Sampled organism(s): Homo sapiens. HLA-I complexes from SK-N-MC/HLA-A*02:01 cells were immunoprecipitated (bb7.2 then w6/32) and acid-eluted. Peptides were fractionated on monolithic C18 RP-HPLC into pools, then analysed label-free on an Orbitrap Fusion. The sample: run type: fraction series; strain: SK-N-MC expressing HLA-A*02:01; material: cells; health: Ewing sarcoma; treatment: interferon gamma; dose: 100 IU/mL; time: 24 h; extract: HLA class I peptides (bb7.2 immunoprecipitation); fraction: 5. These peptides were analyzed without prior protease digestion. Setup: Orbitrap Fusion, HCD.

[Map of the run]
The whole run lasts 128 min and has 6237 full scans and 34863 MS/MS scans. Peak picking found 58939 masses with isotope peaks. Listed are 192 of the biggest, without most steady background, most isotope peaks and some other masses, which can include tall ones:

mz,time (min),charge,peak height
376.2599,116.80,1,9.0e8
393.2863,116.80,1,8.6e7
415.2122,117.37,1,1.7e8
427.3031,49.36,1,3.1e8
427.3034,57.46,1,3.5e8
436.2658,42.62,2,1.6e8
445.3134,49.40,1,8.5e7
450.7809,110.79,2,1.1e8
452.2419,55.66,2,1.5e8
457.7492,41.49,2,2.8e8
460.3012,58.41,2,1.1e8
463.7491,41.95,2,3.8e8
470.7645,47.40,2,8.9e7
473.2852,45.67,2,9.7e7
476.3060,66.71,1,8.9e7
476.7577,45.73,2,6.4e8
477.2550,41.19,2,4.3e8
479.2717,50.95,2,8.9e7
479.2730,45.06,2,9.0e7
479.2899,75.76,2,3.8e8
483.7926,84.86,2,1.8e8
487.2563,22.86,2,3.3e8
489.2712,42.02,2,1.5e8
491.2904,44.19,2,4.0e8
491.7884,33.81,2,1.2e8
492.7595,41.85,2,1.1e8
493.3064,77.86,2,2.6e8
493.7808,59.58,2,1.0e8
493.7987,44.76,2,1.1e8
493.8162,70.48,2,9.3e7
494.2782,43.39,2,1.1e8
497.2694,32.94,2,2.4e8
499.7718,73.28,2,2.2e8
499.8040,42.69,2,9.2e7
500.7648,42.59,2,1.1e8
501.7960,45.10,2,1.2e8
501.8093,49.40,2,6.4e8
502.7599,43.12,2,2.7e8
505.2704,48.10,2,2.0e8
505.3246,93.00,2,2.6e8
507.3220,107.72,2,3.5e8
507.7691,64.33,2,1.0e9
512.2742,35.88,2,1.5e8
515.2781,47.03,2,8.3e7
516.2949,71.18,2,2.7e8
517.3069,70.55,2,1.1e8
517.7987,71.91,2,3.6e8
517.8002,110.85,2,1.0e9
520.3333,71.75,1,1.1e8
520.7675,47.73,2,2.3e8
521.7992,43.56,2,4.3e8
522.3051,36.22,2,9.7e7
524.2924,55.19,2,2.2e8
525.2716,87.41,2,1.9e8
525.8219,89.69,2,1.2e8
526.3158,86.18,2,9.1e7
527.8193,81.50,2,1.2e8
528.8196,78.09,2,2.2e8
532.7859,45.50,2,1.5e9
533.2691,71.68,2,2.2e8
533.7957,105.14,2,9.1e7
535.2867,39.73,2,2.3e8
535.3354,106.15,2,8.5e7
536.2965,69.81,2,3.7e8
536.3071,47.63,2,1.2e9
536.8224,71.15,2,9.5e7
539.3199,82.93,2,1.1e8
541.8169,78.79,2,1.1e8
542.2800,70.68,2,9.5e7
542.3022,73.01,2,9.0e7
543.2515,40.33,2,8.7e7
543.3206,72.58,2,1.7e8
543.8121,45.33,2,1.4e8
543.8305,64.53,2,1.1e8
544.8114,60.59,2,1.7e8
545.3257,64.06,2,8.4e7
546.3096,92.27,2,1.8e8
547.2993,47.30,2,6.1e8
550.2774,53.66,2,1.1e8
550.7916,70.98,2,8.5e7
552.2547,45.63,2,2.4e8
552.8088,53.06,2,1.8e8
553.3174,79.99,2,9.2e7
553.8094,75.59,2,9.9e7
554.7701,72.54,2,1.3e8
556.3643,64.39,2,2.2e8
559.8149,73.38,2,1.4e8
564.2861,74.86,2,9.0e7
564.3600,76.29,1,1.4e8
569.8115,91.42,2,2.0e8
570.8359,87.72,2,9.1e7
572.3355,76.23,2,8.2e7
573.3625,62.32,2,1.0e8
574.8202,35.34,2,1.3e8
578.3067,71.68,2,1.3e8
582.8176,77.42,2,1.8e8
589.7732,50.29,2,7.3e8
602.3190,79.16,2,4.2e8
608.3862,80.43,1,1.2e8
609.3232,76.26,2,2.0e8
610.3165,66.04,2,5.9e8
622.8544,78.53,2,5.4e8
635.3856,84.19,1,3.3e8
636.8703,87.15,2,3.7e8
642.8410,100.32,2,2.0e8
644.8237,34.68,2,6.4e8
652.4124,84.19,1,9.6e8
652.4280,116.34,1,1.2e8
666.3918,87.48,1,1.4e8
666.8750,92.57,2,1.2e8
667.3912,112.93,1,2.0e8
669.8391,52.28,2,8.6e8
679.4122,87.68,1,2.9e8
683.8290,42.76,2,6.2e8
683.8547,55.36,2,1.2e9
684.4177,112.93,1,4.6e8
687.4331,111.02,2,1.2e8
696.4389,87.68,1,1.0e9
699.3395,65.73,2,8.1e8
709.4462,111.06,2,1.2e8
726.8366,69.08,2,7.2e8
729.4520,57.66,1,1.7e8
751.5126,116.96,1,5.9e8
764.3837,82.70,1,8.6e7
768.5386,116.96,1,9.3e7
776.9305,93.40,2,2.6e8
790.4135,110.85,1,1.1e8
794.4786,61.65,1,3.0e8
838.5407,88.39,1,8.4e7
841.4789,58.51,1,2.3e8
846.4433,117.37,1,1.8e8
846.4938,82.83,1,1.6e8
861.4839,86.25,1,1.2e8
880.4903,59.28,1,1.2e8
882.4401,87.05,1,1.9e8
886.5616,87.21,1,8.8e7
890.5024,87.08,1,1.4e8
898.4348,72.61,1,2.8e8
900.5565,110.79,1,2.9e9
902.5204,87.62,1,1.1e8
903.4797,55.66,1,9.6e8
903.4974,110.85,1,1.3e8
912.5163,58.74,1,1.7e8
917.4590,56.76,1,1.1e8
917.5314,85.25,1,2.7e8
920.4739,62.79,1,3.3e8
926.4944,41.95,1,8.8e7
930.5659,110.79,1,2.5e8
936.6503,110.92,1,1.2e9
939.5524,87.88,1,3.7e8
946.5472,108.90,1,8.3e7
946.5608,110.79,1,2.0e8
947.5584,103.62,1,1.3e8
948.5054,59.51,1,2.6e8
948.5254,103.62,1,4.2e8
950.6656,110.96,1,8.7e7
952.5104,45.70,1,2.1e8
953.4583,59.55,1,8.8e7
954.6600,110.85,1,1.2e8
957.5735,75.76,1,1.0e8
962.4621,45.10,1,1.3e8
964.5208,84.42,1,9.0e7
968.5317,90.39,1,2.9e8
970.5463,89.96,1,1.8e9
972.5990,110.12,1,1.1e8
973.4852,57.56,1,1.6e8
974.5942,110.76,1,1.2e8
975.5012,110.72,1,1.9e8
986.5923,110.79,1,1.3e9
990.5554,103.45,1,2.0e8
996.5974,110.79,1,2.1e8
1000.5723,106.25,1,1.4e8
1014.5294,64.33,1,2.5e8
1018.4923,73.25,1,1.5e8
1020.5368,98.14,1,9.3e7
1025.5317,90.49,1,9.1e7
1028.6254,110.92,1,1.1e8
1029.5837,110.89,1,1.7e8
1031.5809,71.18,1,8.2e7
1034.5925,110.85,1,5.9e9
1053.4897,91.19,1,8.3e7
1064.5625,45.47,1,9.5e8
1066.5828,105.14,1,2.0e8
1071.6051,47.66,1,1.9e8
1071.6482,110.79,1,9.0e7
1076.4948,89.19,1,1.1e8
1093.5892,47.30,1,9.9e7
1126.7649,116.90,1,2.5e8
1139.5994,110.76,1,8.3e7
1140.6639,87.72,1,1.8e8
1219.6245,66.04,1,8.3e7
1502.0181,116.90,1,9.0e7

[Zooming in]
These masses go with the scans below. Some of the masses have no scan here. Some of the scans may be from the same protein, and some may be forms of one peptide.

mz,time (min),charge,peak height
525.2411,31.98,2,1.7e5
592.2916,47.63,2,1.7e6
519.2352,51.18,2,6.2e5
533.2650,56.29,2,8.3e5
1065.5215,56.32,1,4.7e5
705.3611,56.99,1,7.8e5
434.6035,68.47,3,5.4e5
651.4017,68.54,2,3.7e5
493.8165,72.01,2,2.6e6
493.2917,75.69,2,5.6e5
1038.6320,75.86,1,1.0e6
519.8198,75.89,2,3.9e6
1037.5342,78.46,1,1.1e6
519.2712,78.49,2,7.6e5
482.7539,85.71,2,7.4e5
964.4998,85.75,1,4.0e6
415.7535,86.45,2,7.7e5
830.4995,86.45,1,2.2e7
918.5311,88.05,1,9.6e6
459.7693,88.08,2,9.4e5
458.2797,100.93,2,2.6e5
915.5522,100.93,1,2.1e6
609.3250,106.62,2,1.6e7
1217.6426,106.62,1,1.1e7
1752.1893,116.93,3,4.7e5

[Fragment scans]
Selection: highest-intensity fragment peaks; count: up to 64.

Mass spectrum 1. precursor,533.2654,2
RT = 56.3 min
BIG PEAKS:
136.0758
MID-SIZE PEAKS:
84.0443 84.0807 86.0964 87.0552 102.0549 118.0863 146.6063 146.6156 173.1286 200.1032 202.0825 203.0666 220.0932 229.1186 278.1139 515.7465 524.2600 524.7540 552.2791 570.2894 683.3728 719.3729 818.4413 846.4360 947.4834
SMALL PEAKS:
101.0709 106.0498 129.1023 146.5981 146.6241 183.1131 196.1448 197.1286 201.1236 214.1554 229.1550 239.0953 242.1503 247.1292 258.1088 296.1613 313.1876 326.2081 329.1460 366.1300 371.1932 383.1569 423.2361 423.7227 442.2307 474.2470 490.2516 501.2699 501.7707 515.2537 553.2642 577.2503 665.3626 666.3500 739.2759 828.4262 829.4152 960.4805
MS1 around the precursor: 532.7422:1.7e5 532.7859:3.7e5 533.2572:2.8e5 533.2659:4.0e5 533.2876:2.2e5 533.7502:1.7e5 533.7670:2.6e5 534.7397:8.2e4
Annotation: y1 +S (106.05), y2 +N (220.09), y3 +Y (383.16), b2 +QL (242.15), b3 +A (313.19), b5 +QE (570.29), b6 +L (683.37), b7 +Y (846.44), b8 +N (960.48), y2-H2O (202.08), y2-NH3 (203.07), y3-NH3 (366.13), b3-NH3 (296.16), b4-H2O (423.24), b5-H2O (552.28), b5-NH3 (553.26), b6-H2O (665.36), b6-NH3 (666.35), b7-H2O (828.43), b7-NH3 (829.42), a1 (101.07), a2 (214.16), a7 (818.44), precursor-H2O 2+ (524.26), precursor-NH3 2+ (524.75), AQ internal (200.10), QE internal (258.11), YN internal (278.11), AQE internal (329.15), QEL internal (371.19), LAQE internal (442.23), imm E-H2O (84.04), imm L/I (86.10), imm N (87.06), imm E (102.05), imm Y (136.08)
Top hit: QLAQELYNS
Match confidence: near certain
Alternative assignments: -

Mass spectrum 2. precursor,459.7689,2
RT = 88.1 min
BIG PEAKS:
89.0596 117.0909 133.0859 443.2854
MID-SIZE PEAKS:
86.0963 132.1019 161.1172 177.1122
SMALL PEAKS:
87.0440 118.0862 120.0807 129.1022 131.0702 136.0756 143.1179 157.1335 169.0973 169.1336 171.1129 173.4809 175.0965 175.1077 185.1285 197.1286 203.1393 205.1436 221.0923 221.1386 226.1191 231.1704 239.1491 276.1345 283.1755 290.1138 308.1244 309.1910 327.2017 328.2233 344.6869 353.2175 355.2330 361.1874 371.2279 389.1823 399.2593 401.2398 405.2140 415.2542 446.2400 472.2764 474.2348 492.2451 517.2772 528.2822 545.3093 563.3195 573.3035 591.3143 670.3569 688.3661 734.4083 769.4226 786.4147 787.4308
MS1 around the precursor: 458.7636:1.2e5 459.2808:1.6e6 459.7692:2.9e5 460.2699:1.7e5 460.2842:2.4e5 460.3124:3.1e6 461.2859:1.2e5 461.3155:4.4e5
Annotation: y1 +L (132.10), y2 +V (231.17), y3 +P (328.22), y7 (734.41), b2 +AL (185.13), b4 +YG (405.21), b5 +S (492.25), b6 +V (591.31), b7 +P (688.37), b8 +V (787.43), b5-H2O (474.23), b6-H2O (573.30), b7-H2O (670.36), b8-H2O (769.42), a2 (157.13), a6 (563.32), YGS-H2O internal (290.11), YGS internal (308.12), imm L/I (86.10), imm Y (136.08)
Top hit: ALYGSVPVL
Match confidence: near certain
Alternative assignments: -
Further peaks fit a co-eluting peptide: GLFQAPTAL (2+, m/z 459.26): b2 (171.11), y2 (203.14), y4 (401.24), b4 (446.24), y5 (472.28), b5 (517.28), b8 (786.41)

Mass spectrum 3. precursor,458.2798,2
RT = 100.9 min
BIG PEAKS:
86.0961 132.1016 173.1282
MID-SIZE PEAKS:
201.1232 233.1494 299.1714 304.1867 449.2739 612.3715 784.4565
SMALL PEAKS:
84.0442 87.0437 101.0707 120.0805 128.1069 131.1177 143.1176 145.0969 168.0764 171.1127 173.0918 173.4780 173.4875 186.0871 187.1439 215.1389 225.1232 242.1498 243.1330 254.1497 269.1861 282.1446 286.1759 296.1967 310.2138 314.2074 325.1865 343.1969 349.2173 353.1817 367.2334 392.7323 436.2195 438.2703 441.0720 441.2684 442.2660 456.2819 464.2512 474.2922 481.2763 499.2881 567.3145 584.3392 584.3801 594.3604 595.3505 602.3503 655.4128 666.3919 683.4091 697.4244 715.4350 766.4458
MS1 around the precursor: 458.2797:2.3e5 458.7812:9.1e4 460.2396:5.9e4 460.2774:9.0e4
Annotation: y1 +L (132.10), y2 +T (233.15), y3 +A (304.19), y5 +GL (474.29), y6 +Q (602.35), y7 +L (715.44), b2 +SL (201.12), b3 +L (314.21), b4 +Q (442.27), b5 +G (499.29), b6 +L (612.37), b7 +A (683.41), b8 +T (784.46), y2-H2O (215.14), y3-H2O (286.18), y5-H2O (456.28), y6-H2O (584.34), y7-H2O (697.42), b3-H2O (296.20), b5-H2O (481.28), b6-H2O (594.36), b6-NH3 (595.35), b8-H2O (766.45), a2 (173.13), a6 (584.38), a7 (655.41), precursor-H2O 2+ (449.27), GL-CO internal (143.12), AT-CO internal (145.10), GL internal (171.11), AT internal (173.09), QG internal (186.09), LQ internal (242.15), LQG internal (299.17), GLAT internal (343.20), imm Q-NH3 (84.04), imm L/I (86.10), imm Q (101.07)
Top hit: SLLQGLATL
Match confidence: near certain
Alternative assignments: -

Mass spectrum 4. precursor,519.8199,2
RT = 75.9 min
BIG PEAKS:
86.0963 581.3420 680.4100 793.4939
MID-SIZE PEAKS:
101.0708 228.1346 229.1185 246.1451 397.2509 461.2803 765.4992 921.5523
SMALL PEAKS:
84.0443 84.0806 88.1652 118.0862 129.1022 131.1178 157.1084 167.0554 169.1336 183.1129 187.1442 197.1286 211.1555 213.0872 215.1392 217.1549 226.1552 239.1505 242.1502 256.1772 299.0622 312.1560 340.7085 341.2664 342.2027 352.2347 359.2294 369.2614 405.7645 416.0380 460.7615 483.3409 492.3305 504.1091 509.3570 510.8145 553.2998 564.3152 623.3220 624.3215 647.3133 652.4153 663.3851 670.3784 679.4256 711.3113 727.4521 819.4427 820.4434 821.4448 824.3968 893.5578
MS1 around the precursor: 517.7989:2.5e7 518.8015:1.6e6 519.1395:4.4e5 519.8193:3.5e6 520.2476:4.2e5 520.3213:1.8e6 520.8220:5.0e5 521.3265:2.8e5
Annotation: y1 +V (118.09), y2 +Q (246.15), y3 +L (359.23), y6 +PDV (670.38), b2 +RV (256.18), b3 +L (369.26), b5 +PD (581.34), b6 +V (680.41), b6 2+ (340.71), b7 +L (793.49), b7 2+ (397.25), b8 +Q (921.55), b8 2+ (461.28), y2-H2O (228.13), y2-NH3 (229.12), y3-NH3 (342.20), b2-NH3 (239.15), b3-NH3 (352.23), b5-NH3 (564.32), b6-NH3 (663.39), a3 (341.27), a6 (652.42), a7 (765.50), a8 (893.56), precursor-H2O 2+ (510.81), PD internal (213.09), LQ internal (242.15), PDV internal (312.16), PDVLQ internal (553.30), imm Q-NH3 (84.04), imm L/I (86.10), imm Q (101.07)
Top hit: RVLPDVLQV
Match confidence: near certain
Alternative assignments: -

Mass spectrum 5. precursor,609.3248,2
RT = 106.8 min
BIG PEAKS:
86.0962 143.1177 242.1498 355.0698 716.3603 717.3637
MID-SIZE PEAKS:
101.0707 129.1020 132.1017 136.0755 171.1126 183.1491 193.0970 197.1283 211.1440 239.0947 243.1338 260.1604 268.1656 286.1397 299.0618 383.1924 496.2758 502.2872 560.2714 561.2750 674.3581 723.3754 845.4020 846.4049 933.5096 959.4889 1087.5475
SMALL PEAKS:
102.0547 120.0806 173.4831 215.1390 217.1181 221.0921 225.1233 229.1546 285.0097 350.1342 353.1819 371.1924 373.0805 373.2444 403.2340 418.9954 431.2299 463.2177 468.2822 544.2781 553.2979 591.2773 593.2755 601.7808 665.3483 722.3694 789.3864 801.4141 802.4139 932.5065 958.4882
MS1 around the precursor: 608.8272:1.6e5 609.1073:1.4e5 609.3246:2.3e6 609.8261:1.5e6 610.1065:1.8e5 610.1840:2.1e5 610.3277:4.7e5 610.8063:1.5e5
Annotation: y1 +L (132.10), y2 +Q (260.16), y3 +I (373.24), y4 +E (502.29), y5 +Y (665.35), y6 +G (722.37), y8 +PL (932.51), b2 +GL (171.11), b3 +D (286.14), b4 +P (383.19), b5 +L (496.28), b6 +G (553.30), b7 +Y (716.36), b8 +E (845.40), b9 +I (958.49), y2-H2O (242.15), y2-NH3 (243.13), a2 (143.12), a5 (468.28), PLG internal (268.17), GYE internal (350.13), EIQ-H2O internal (353.18), EIQ internal (371.19), PLGY internal (431.23), LGYE internal (463.22), PLGYE internal (560.27), imm L/I (86.10), imm Q (101.07), imm E (102.05), imm Y (136.08)
Top hit: GLDPLGYEIQL
Match confidence: near certain
Alternative assignments: -

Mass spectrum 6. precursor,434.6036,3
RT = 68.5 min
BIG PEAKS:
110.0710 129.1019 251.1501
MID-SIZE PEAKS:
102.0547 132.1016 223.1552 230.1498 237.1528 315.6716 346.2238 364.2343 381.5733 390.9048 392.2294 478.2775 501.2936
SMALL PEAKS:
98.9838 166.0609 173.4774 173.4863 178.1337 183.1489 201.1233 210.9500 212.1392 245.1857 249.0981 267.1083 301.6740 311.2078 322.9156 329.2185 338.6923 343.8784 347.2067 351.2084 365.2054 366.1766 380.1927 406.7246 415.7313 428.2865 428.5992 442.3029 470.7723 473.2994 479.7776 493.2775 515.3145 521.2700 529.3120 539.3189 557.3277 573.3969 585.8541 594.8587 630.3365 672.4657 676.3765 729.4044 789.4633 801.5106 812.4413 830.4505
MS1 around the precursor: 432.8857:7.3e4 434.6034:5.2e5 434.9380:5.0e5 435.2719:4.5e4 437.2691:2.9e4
Annotation: y1 +L (132.10), y2 +L (245.19), y5 +TKV (573.40), y6 +V (672.47), y7 +E (801.51), b2 +HL (251.15), b3 +I (364.23), b4 +H (501.29), b5 +E (630.34), b5 2+ (315.67), b6 +V (729.40), b6 2+ (365.21), b7 +T (830.45), b7 2+ (415.73), b8 2+ +K (479.78), b9 2+ +V (529.31), b10 2+ +L (585.85), b3-H2O (346.22), b7-H2O (812.44), b7-H2O 2+ (406.72), b8-H2O 2+ (470.77), a2 (223.16), a4 (473.30), precursor-H2O 3+ (428.60), VT internal (201.12), TK-H2O internal (212.14), TK internal (230.15), HE-H2O internal (249.10), HE internal (267.11), VTK-H2O internal (311.21), VTK internal (329.22), HEV internal (366.18), IHE internal (380.19), VTKV internal (428.29), TKVL internal (442.30), LIHE internal (493.28), imm E (102.05), imm H (110.07)
Top hit: HLIHEVTKVLL
Match confidence: near certain
Alternative assignments: -

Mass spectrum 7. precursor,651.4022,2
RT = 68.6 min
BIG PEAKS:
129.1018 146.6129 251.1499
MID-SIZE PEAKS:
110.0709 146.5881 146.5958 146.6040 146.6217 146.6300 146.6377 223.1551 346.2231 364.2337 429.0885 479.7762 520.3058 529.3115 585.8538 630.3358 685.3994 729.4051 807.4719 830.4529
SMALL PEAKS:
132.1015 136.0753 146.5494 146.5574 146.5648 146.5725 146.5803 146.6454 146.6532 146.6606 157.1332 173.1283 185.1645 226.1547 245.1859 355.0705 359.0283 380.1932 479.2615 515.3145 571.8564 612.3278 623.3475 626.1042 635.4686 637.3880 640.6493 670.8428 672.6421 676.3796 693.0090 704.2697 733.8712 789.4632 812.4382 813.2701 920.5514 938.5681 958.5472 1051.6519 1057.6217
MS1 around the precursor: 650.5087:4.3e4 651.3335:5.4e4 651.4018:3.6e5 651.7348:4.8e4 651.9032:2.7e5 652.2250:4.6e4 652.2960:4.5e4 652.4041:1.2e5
Same neutral mass as scan 6, in a different charge state and at about the same time. Shared peaks include scan 6's b5, b6, b7, b8 2+, b9 2+, b10 2+, y1 and y2.
Annotation: y1 +L (132.10), y2 +L (245.19), y8 (938.57), y9 +I (1051.65), b2 +HL (251.15), b3 +I (364.23), b5 +HE (630.34), b6 +V (729.41), b7 +T (830.45), b8 +K (958.55), b8 2+ (479.78), b9 +V (1057.62), b9 2+ (529.31), b10 2+ +L (585.85), y8-H2O (920.55), b3-H2O (346.22), b5-H2O (612.33), b7-H2O (812.44), b9-H2O 2+ (520.31), a2 (223.16), IHE internal (380.19), IHEV internal (479.26), imm H (110.07)
Top hit: HLIHEVTKVLL
Match confidence: near certain
Alternative assignments: -

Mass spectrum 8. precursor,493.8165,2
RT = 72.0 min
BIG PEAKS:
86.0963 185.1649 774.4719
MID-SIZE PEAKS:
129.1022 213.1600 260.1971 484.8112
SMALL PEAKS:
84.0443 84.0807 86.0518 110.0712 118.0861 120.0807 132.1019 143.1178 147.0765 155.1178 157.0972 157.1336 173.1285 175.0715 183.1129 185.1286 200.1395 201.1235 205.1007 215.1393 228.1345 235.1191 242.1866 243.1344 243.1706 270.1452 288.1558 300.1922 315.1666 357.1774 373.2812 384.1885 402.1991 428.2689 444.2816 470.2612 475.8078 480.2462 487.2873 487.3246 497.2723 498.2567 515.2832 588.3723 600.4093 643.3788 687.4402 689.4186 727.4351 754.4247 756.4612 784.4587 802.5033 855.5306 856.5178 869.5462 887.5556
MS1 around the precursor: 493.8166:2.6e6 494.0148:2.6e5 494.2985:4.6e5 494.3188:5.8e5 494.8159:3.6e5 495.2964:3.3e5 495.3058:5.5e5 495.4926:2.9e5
Annotation: y1 +L (132.10), y2 +K (260.20), y3 +I (373.28), y4 +N (487.32), y5 +L (600.41), y6 +S (687.44), y7 +S (774.47), y8 +L (887.56), y8 2+ (444.28), b2 +VL (213.16), b3 +S (300.19), b7 (727.44), b8 +K (855.53), b8 2+ (428.27), y2-H2O (242.19), y2-NH3 (243.17), y7-H2O (756.46), y8-H2O (869.55), a2 (185.16), precursor-H2O 2+ (484.81), SS-CO internal (147.08), LS-CO internal (173.13), SS internal (175.07), LS-H2O internal (183.11), LN-CO internal (200.14), LS internal (201.12), LN internal (228.13), LSS-H2O internal (270.15), LSS internal (288.16), SLN internal (315.17), SSLN internal (402.20), imm K-NH3 (84.08), imm L/I (86.10)
Top hit: VLSSLNIKL
Match confidence: near certain
Alternative assignments: -

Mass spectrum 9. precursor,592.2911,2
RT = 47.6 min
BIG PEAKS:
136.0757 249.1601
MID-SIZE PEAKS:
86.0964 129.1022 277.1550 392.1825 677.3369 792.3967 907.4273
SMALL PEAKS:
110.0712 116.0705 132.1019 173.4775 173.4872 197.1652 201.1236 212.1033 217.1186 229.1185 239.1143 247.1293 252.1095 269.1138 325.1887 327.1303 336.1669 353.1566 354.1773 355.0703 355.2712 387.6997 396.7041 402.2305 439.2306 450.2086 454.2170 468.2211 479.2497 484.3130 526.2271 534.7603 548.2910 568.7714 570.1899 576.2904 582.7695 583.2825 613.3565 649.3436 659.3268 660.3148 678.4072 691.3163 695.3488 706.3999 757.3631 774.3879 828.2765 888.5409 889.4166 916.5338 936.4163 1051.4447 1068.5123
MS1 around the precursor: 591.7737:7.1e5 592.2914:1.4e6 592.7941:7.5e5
Annotation: y1 +P (116.07), y2 +T (217.12), y3 +H (354.18), y4 +N (468.22), y6 +NL (695.35), y7 +P (792.40), y7 2+ (396.70), y8 +D (907.43), y8 2+ (454.22), b2 +YL (277.16), b3 +D (392.18), b9 (1068.51), b9 2+ (534.76), y3-H2O (336.17), y4-H2O (450.21), y6-H2O (677.34), y7-H2O (774.39), y7-H2O 2+ (387.70), y8-H2O (889.42), a2 (249.16), precursor-H2O 2+ (583.28), LD-CO internal (201.12), PN internal (212.10), LD internal (229.12), HT internal (239.11), NH internal (252.11), PNL internal (325.19), DPN internal (327.13), NHT internal (353.16), PNLN internal (439.23), PNLNH internal (576.29), imm L/I (86.10), imm H (110.07), imm Y (136.08)
Top hit: YLDPNLNHTP
Match confidence: near certain
Alternative assignments: -

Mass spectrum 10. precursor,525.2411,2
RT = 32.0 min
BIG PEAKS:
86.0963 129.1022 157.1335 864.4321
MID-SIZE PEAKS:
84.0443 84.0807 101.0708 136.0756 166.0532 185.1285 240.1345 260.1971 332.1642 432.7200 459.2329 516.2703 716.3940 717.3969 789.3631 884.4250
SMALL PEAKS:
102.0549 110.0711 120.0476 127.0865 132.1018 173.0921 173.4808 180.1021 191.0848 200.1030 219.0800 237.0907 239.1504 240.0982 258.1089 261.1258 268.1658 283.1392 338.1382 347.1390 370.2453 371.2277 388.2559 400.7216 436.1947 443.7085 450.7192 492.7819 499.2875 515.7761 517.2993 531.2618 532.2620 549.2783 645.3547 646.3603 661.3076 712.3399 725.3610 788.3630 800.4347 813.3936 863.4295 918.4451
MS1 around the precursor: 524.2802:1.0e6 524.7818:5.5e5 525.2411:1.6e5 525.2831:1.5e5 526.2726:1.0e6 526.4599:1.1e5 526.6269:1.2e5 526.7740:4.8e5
Annotation: y1 +M[Oxidation] (166.05), y2 +A (237.09), y3 +T (338.14), y8 (789.36), y9 2+ +P (443.71), b2 +YP (261.13), b7 (712.34), b8 +T (813.39), b9 +A (884.43), y1-CH4SO (102.05), y2-CH4SO (173.09), y2-H2O (219.08), y8-CH4SO (725.36), PGSHG internal (436.19), PGSHGI internal (549.28), imm L/I (86.10), imm H (110.07), imm Y (136.08)
Top hit: YPGSHGITAM[Oxidation]
Match confidence: near certain
Alternative assignments: -
Further peaks fit a co-eluting peptide: ALM[Oxidation]AQEQKL (2+, m/z 524.28): y1 (132.10), b2 (185.13), y2 (260.20), b3 (332.16), y3 (388.26), y4 (517.30), b5 (531.26), y5 (645.35), y6 (716.39), b7 (788.36), y7 (863.43)

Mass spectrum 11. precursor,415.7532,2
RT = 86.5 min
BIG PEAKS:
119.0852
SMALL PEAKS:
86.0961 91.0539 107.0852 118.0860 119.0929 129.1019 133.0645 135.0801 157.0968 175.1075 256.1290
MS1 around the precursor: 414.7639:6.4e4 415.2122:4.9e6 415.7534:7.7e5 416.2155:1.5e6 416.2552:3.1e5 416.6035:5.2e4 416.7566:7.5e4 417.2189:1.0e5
Annotation: y1 +V (118.09), y2 +G (175.11), b2 +GV (157.10), a2 (129.10), imm L/I (86.10)
Top hit: GVSSVLLGV
Match confidence: very likely
Alternative assignments: -

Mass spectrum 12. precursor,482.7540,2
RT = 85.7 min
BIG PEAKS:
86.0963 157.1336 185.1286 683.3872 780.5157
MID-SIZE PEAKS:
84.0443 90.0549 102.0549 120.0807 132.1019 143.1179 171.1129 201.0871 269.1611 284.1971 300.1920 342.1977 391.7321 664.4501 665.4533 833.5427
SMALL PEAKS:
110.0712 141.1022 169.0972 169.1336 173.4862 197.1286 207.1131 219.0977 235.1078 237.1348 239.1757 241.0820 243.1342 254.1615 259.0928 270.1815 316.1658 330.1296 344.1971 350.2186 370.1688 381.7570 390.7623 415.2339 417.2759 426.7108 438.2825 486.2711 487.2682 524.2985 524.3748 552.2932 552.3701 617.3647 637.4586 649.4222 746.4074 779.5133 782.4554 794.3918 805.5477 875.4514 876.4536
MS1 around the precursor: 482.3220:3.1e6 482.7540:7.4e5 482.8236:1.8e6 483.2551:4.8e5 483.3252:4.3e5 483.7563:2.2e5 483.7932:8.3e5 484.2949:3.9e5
Annotation: y1 +A (90.05), y2 +E (219.10), y7 (794.39), b2 +AV (171.11), b3 +V (270.18), b6 +SFL (617.36), b7 +E (746.41), b8 +E (875.45), y2-H2O (201.09), y3-H2O (330.13), b5-H2O (486.27), a2 (143.12), imm E-H2O (84.04), imm L/I (86.10), imm E (102.05), imm F (120.08)
Top hit: AVVSFLEEA
Match confidence: near certain
Alternative assignments: -
Further peaks fit a co-eluting peptide: ALPRLLPAL (2+, m/z 482.32): y1 (132.10), b2 (185.13), y3 (300.19), b4 (438.28), b6 (664.45), y7 (779.51)

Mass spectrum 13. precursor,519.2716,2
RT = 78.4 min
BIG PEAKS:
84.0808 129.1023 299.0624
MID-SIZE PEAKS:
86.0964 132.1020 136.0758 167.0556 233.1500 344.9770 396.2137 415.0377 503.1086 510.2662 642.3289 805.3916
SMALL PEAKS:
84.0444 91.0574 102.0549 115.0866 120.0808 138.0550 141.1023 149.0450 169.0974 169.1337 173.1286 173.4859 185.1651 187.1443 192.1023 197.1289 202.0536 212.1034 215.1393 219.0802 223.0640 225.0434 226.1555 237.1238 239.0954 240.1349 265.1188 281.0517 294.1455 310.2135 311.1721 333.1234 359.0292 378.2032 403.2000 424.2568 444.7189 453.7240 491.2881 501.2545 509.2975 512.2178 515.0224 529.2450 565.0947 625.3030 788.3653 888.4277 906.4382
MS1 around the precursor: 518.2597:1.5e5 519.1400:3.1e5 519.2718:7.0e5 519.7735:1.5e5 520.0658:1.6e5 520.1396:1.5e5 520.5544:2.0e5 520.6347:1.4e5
Annotation: y1 +L (132.10), y2 +T (233.15), y3 +Y (396.21), y4 +I (509.30), b2 +AM[Oxidation] (219.08), b3 +N (333.12), b5 +PV (529.25), b6 +I (642.33), b7 +Y (805.39), b8 +T (906.44), y2-H2O (215.14), y3-H2O (378.20), y4-H2O (491.29), b5-NH3 (512.22), b6-NH3 (625.30), b7-NH3 (788.37), b8-H2O (888.43), precursor-H2O 2+ (510.27), PVI internal (310.21), NPV internal (311.17), NPVI internal (424.26), imm L/I (86.10), imm Y (136.08)
Top hit: AM[Oxidation]NPVIYTL
Match confidence: near certain
Alternative assignments: -

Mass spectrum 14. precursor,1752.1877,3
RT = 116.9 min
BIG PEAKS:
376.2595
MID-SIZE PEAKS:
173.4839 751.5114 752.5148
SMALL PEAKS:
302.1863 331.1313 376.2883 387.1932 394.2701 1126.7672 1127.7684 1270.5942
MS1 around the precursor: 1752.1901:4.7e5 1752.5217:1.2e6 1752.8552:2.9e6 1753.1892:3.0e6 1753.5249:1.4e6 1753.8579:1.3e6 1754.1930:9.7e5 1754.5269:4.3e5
Annotation: none
Top hit: unknown

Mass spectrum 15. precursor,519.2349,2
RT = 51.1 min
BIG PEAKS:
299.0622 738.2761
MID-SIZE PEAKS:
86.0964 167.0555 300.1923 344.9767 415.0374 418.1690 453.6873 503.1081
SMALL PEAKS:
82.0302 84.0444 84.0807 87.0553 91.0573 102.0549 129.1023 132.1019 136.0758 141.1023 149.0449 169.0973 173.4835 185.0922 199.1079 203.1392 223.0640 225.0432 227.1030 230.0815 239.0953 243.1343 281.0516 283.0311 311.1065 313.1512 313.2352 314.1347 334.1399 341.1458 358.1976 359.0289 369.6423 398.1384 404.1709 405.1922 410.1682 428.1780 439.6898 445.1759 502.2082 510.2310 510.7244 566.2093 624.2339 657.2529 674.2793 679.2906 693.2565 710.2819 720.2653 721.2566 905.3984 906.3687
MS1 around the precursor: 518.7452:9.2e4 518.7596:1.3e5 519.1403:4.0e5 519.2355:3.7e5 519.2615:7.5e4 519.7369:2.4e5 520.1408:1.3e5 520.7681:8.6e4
Annotation: y1 +L (132.10), y2 +A (203.14), y3 +P (300.19), b2 +YM[Oxidation] (311.11), b3 +S (398.14), b5 +PE (624.23), b6 +N (738.28), b8 +PA (906.37), b3-CH4SO (334.14), b6-CH4SO (674.28), b6-H2O (720.27), b6-NH3 (721.26), a6 (710.28), precursor-H2O 2+ (510.23), precursor-NH3 2+ (510.72), SPE internal (314.13), PEN internal (341.15), SPEN internal (428.18), imm E-H2O (84.04), imm L/I (86.10), imm N (87.06), imm E (102.05), imm Y (136.08)
Top hit: YM[Oxidation]SPENPAL
Match confidence: near certain
Alternative assignments: -

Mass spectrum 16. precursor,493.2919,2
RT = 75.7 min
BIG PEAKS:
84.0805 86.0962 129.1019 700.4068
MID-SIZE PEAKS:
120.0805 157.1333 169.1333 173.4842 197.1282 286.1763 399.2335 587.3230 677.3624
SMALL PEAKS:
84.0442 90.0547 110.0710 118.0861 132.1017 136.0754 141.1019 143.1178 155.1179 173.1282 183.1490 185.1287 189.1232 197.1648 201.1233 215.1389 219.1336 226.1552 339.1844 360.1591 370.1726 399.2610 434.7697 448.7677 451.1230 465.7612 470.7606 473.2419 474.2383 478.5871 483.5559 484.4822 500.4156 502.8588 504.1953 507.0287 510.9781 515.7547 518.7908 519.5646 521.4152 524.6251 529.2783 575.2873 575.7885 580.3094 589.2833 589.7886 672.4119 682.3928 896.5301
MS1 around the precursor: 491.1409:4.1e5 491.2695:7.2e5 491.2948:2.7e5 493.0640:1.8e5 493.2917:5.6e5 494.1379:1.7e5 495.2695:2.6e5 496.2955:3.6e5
Annotation: y1 +A (90.05), y2 +V (189.12), y3 +P (286.18), y4 +L (399.26), b4 (474.24), b5 +L (587.32), b6 +L (700.41), b7 2+ +P (399.23), b8 +V (896.53), b8 2+ (448.77), b6-H2O (682.39), a6 (672.41), PV-CO internal (169.13), PV internal (197.13), MDL internal (360.16), MDLL internal (473.24), imm K-NH3 (84.08), imm L/I (86.10)
Top hit: KVMDLLPVA
Match confidence: near certain
Alternative assignments: -

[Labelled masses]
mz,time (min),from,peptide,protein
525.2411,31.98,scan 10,YPGSHGITAM[Oxidation],PTK2
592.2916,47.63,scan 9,YLDPNLNHTP,PTK2
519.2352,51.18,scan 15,YM[Oxidation]SPENPAL,PTK2
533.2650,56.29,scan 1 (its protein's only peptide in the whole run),QLAQELYNS,CAB39 (rests on one peptide)
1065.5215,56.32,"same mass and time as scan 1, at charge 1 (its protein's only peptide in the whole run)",QLAQELYNS,CAB39 (rests on one peptide)
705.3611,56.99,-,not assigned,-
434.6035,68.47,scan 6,HLIHEVTKVLL,GANAB
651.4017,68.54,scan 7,HLIHEVTKVLL,GANAB
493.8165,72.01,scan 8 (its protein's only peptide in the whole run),VLSSLNIKL,ZDBF2 (rests on one peptide)
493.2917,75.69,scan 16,KVMDLLPVA,KCNAB3
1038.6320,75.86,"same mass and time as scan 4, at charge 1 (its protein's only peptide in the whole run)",RVLPDVLQV,IGSF8 (rests on one peptide)
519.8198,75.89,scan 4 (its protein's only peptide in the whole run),RVLPDVLQV,IGSF8 (rests on one peptide)
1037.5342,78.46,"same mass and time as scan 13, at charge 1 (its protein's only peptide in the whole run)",AM[Oxidation]NPVIYTL,S1PR3 (rests on one peptide)
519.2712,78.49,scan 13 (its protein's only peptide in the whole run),AM[Oxidation]NPVIYTL,S1PR3 (rests on one peptide)
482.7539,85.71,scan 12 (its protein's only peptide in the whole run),AVVSFLEEA,FBXL6 (rests on one peptide)
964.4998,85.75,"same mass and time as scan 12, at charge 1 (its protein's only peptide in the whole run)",AVVSFLEEA,FBXL6 (rests on one peptide)
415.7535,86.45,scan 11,GVSSVLLGV,KCNAB3
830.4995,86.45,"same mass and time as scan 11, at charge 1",GVSSVLLGV,KCNAB3
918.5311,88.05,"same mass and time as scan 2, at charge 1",ALYGSVPVL,GANAB
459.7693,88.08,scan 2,ALYGSVPVL,GANAB
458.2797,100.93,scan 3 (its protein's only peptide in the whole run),SLLQGLATL,KLHL26 (rests on one peptide)
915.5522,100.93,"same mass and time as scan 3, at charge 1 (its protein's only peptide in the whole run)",SLLQGLATL,KLHL26 (rests on one peptide)
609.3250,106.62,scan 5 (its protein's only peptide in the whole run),GLDPLGYEIQL,NUP107 (rests on one peptide)
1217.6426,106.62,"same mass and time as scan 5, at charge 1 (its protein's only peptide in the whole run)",GLDPLGYEIQL,NUP107 (rests on one peptide)
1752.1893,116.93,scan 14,not assigned,-

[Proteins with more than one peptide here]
- Scans 2, 6 and 7: 2 peptides of Neutral alpha-glucosidase AB (GANAB, Q14697). These scans cover residues 77-87 and 294-302 of its 944 residues.
- Scans 9, 10 and 15: 3 peptides of Focal adhesion kinase 1 (PTK2, Q05397). These scans cover residues 5-14, 441-449 and 747-756 of its 1052 residues.
- Scans 11 and 16: 2 peptides of Voltage-gated potassium channel subunit beta-3 (KCNAB3, O43448). These scans cover residues 329-337 and 357-365 of its 404 residues.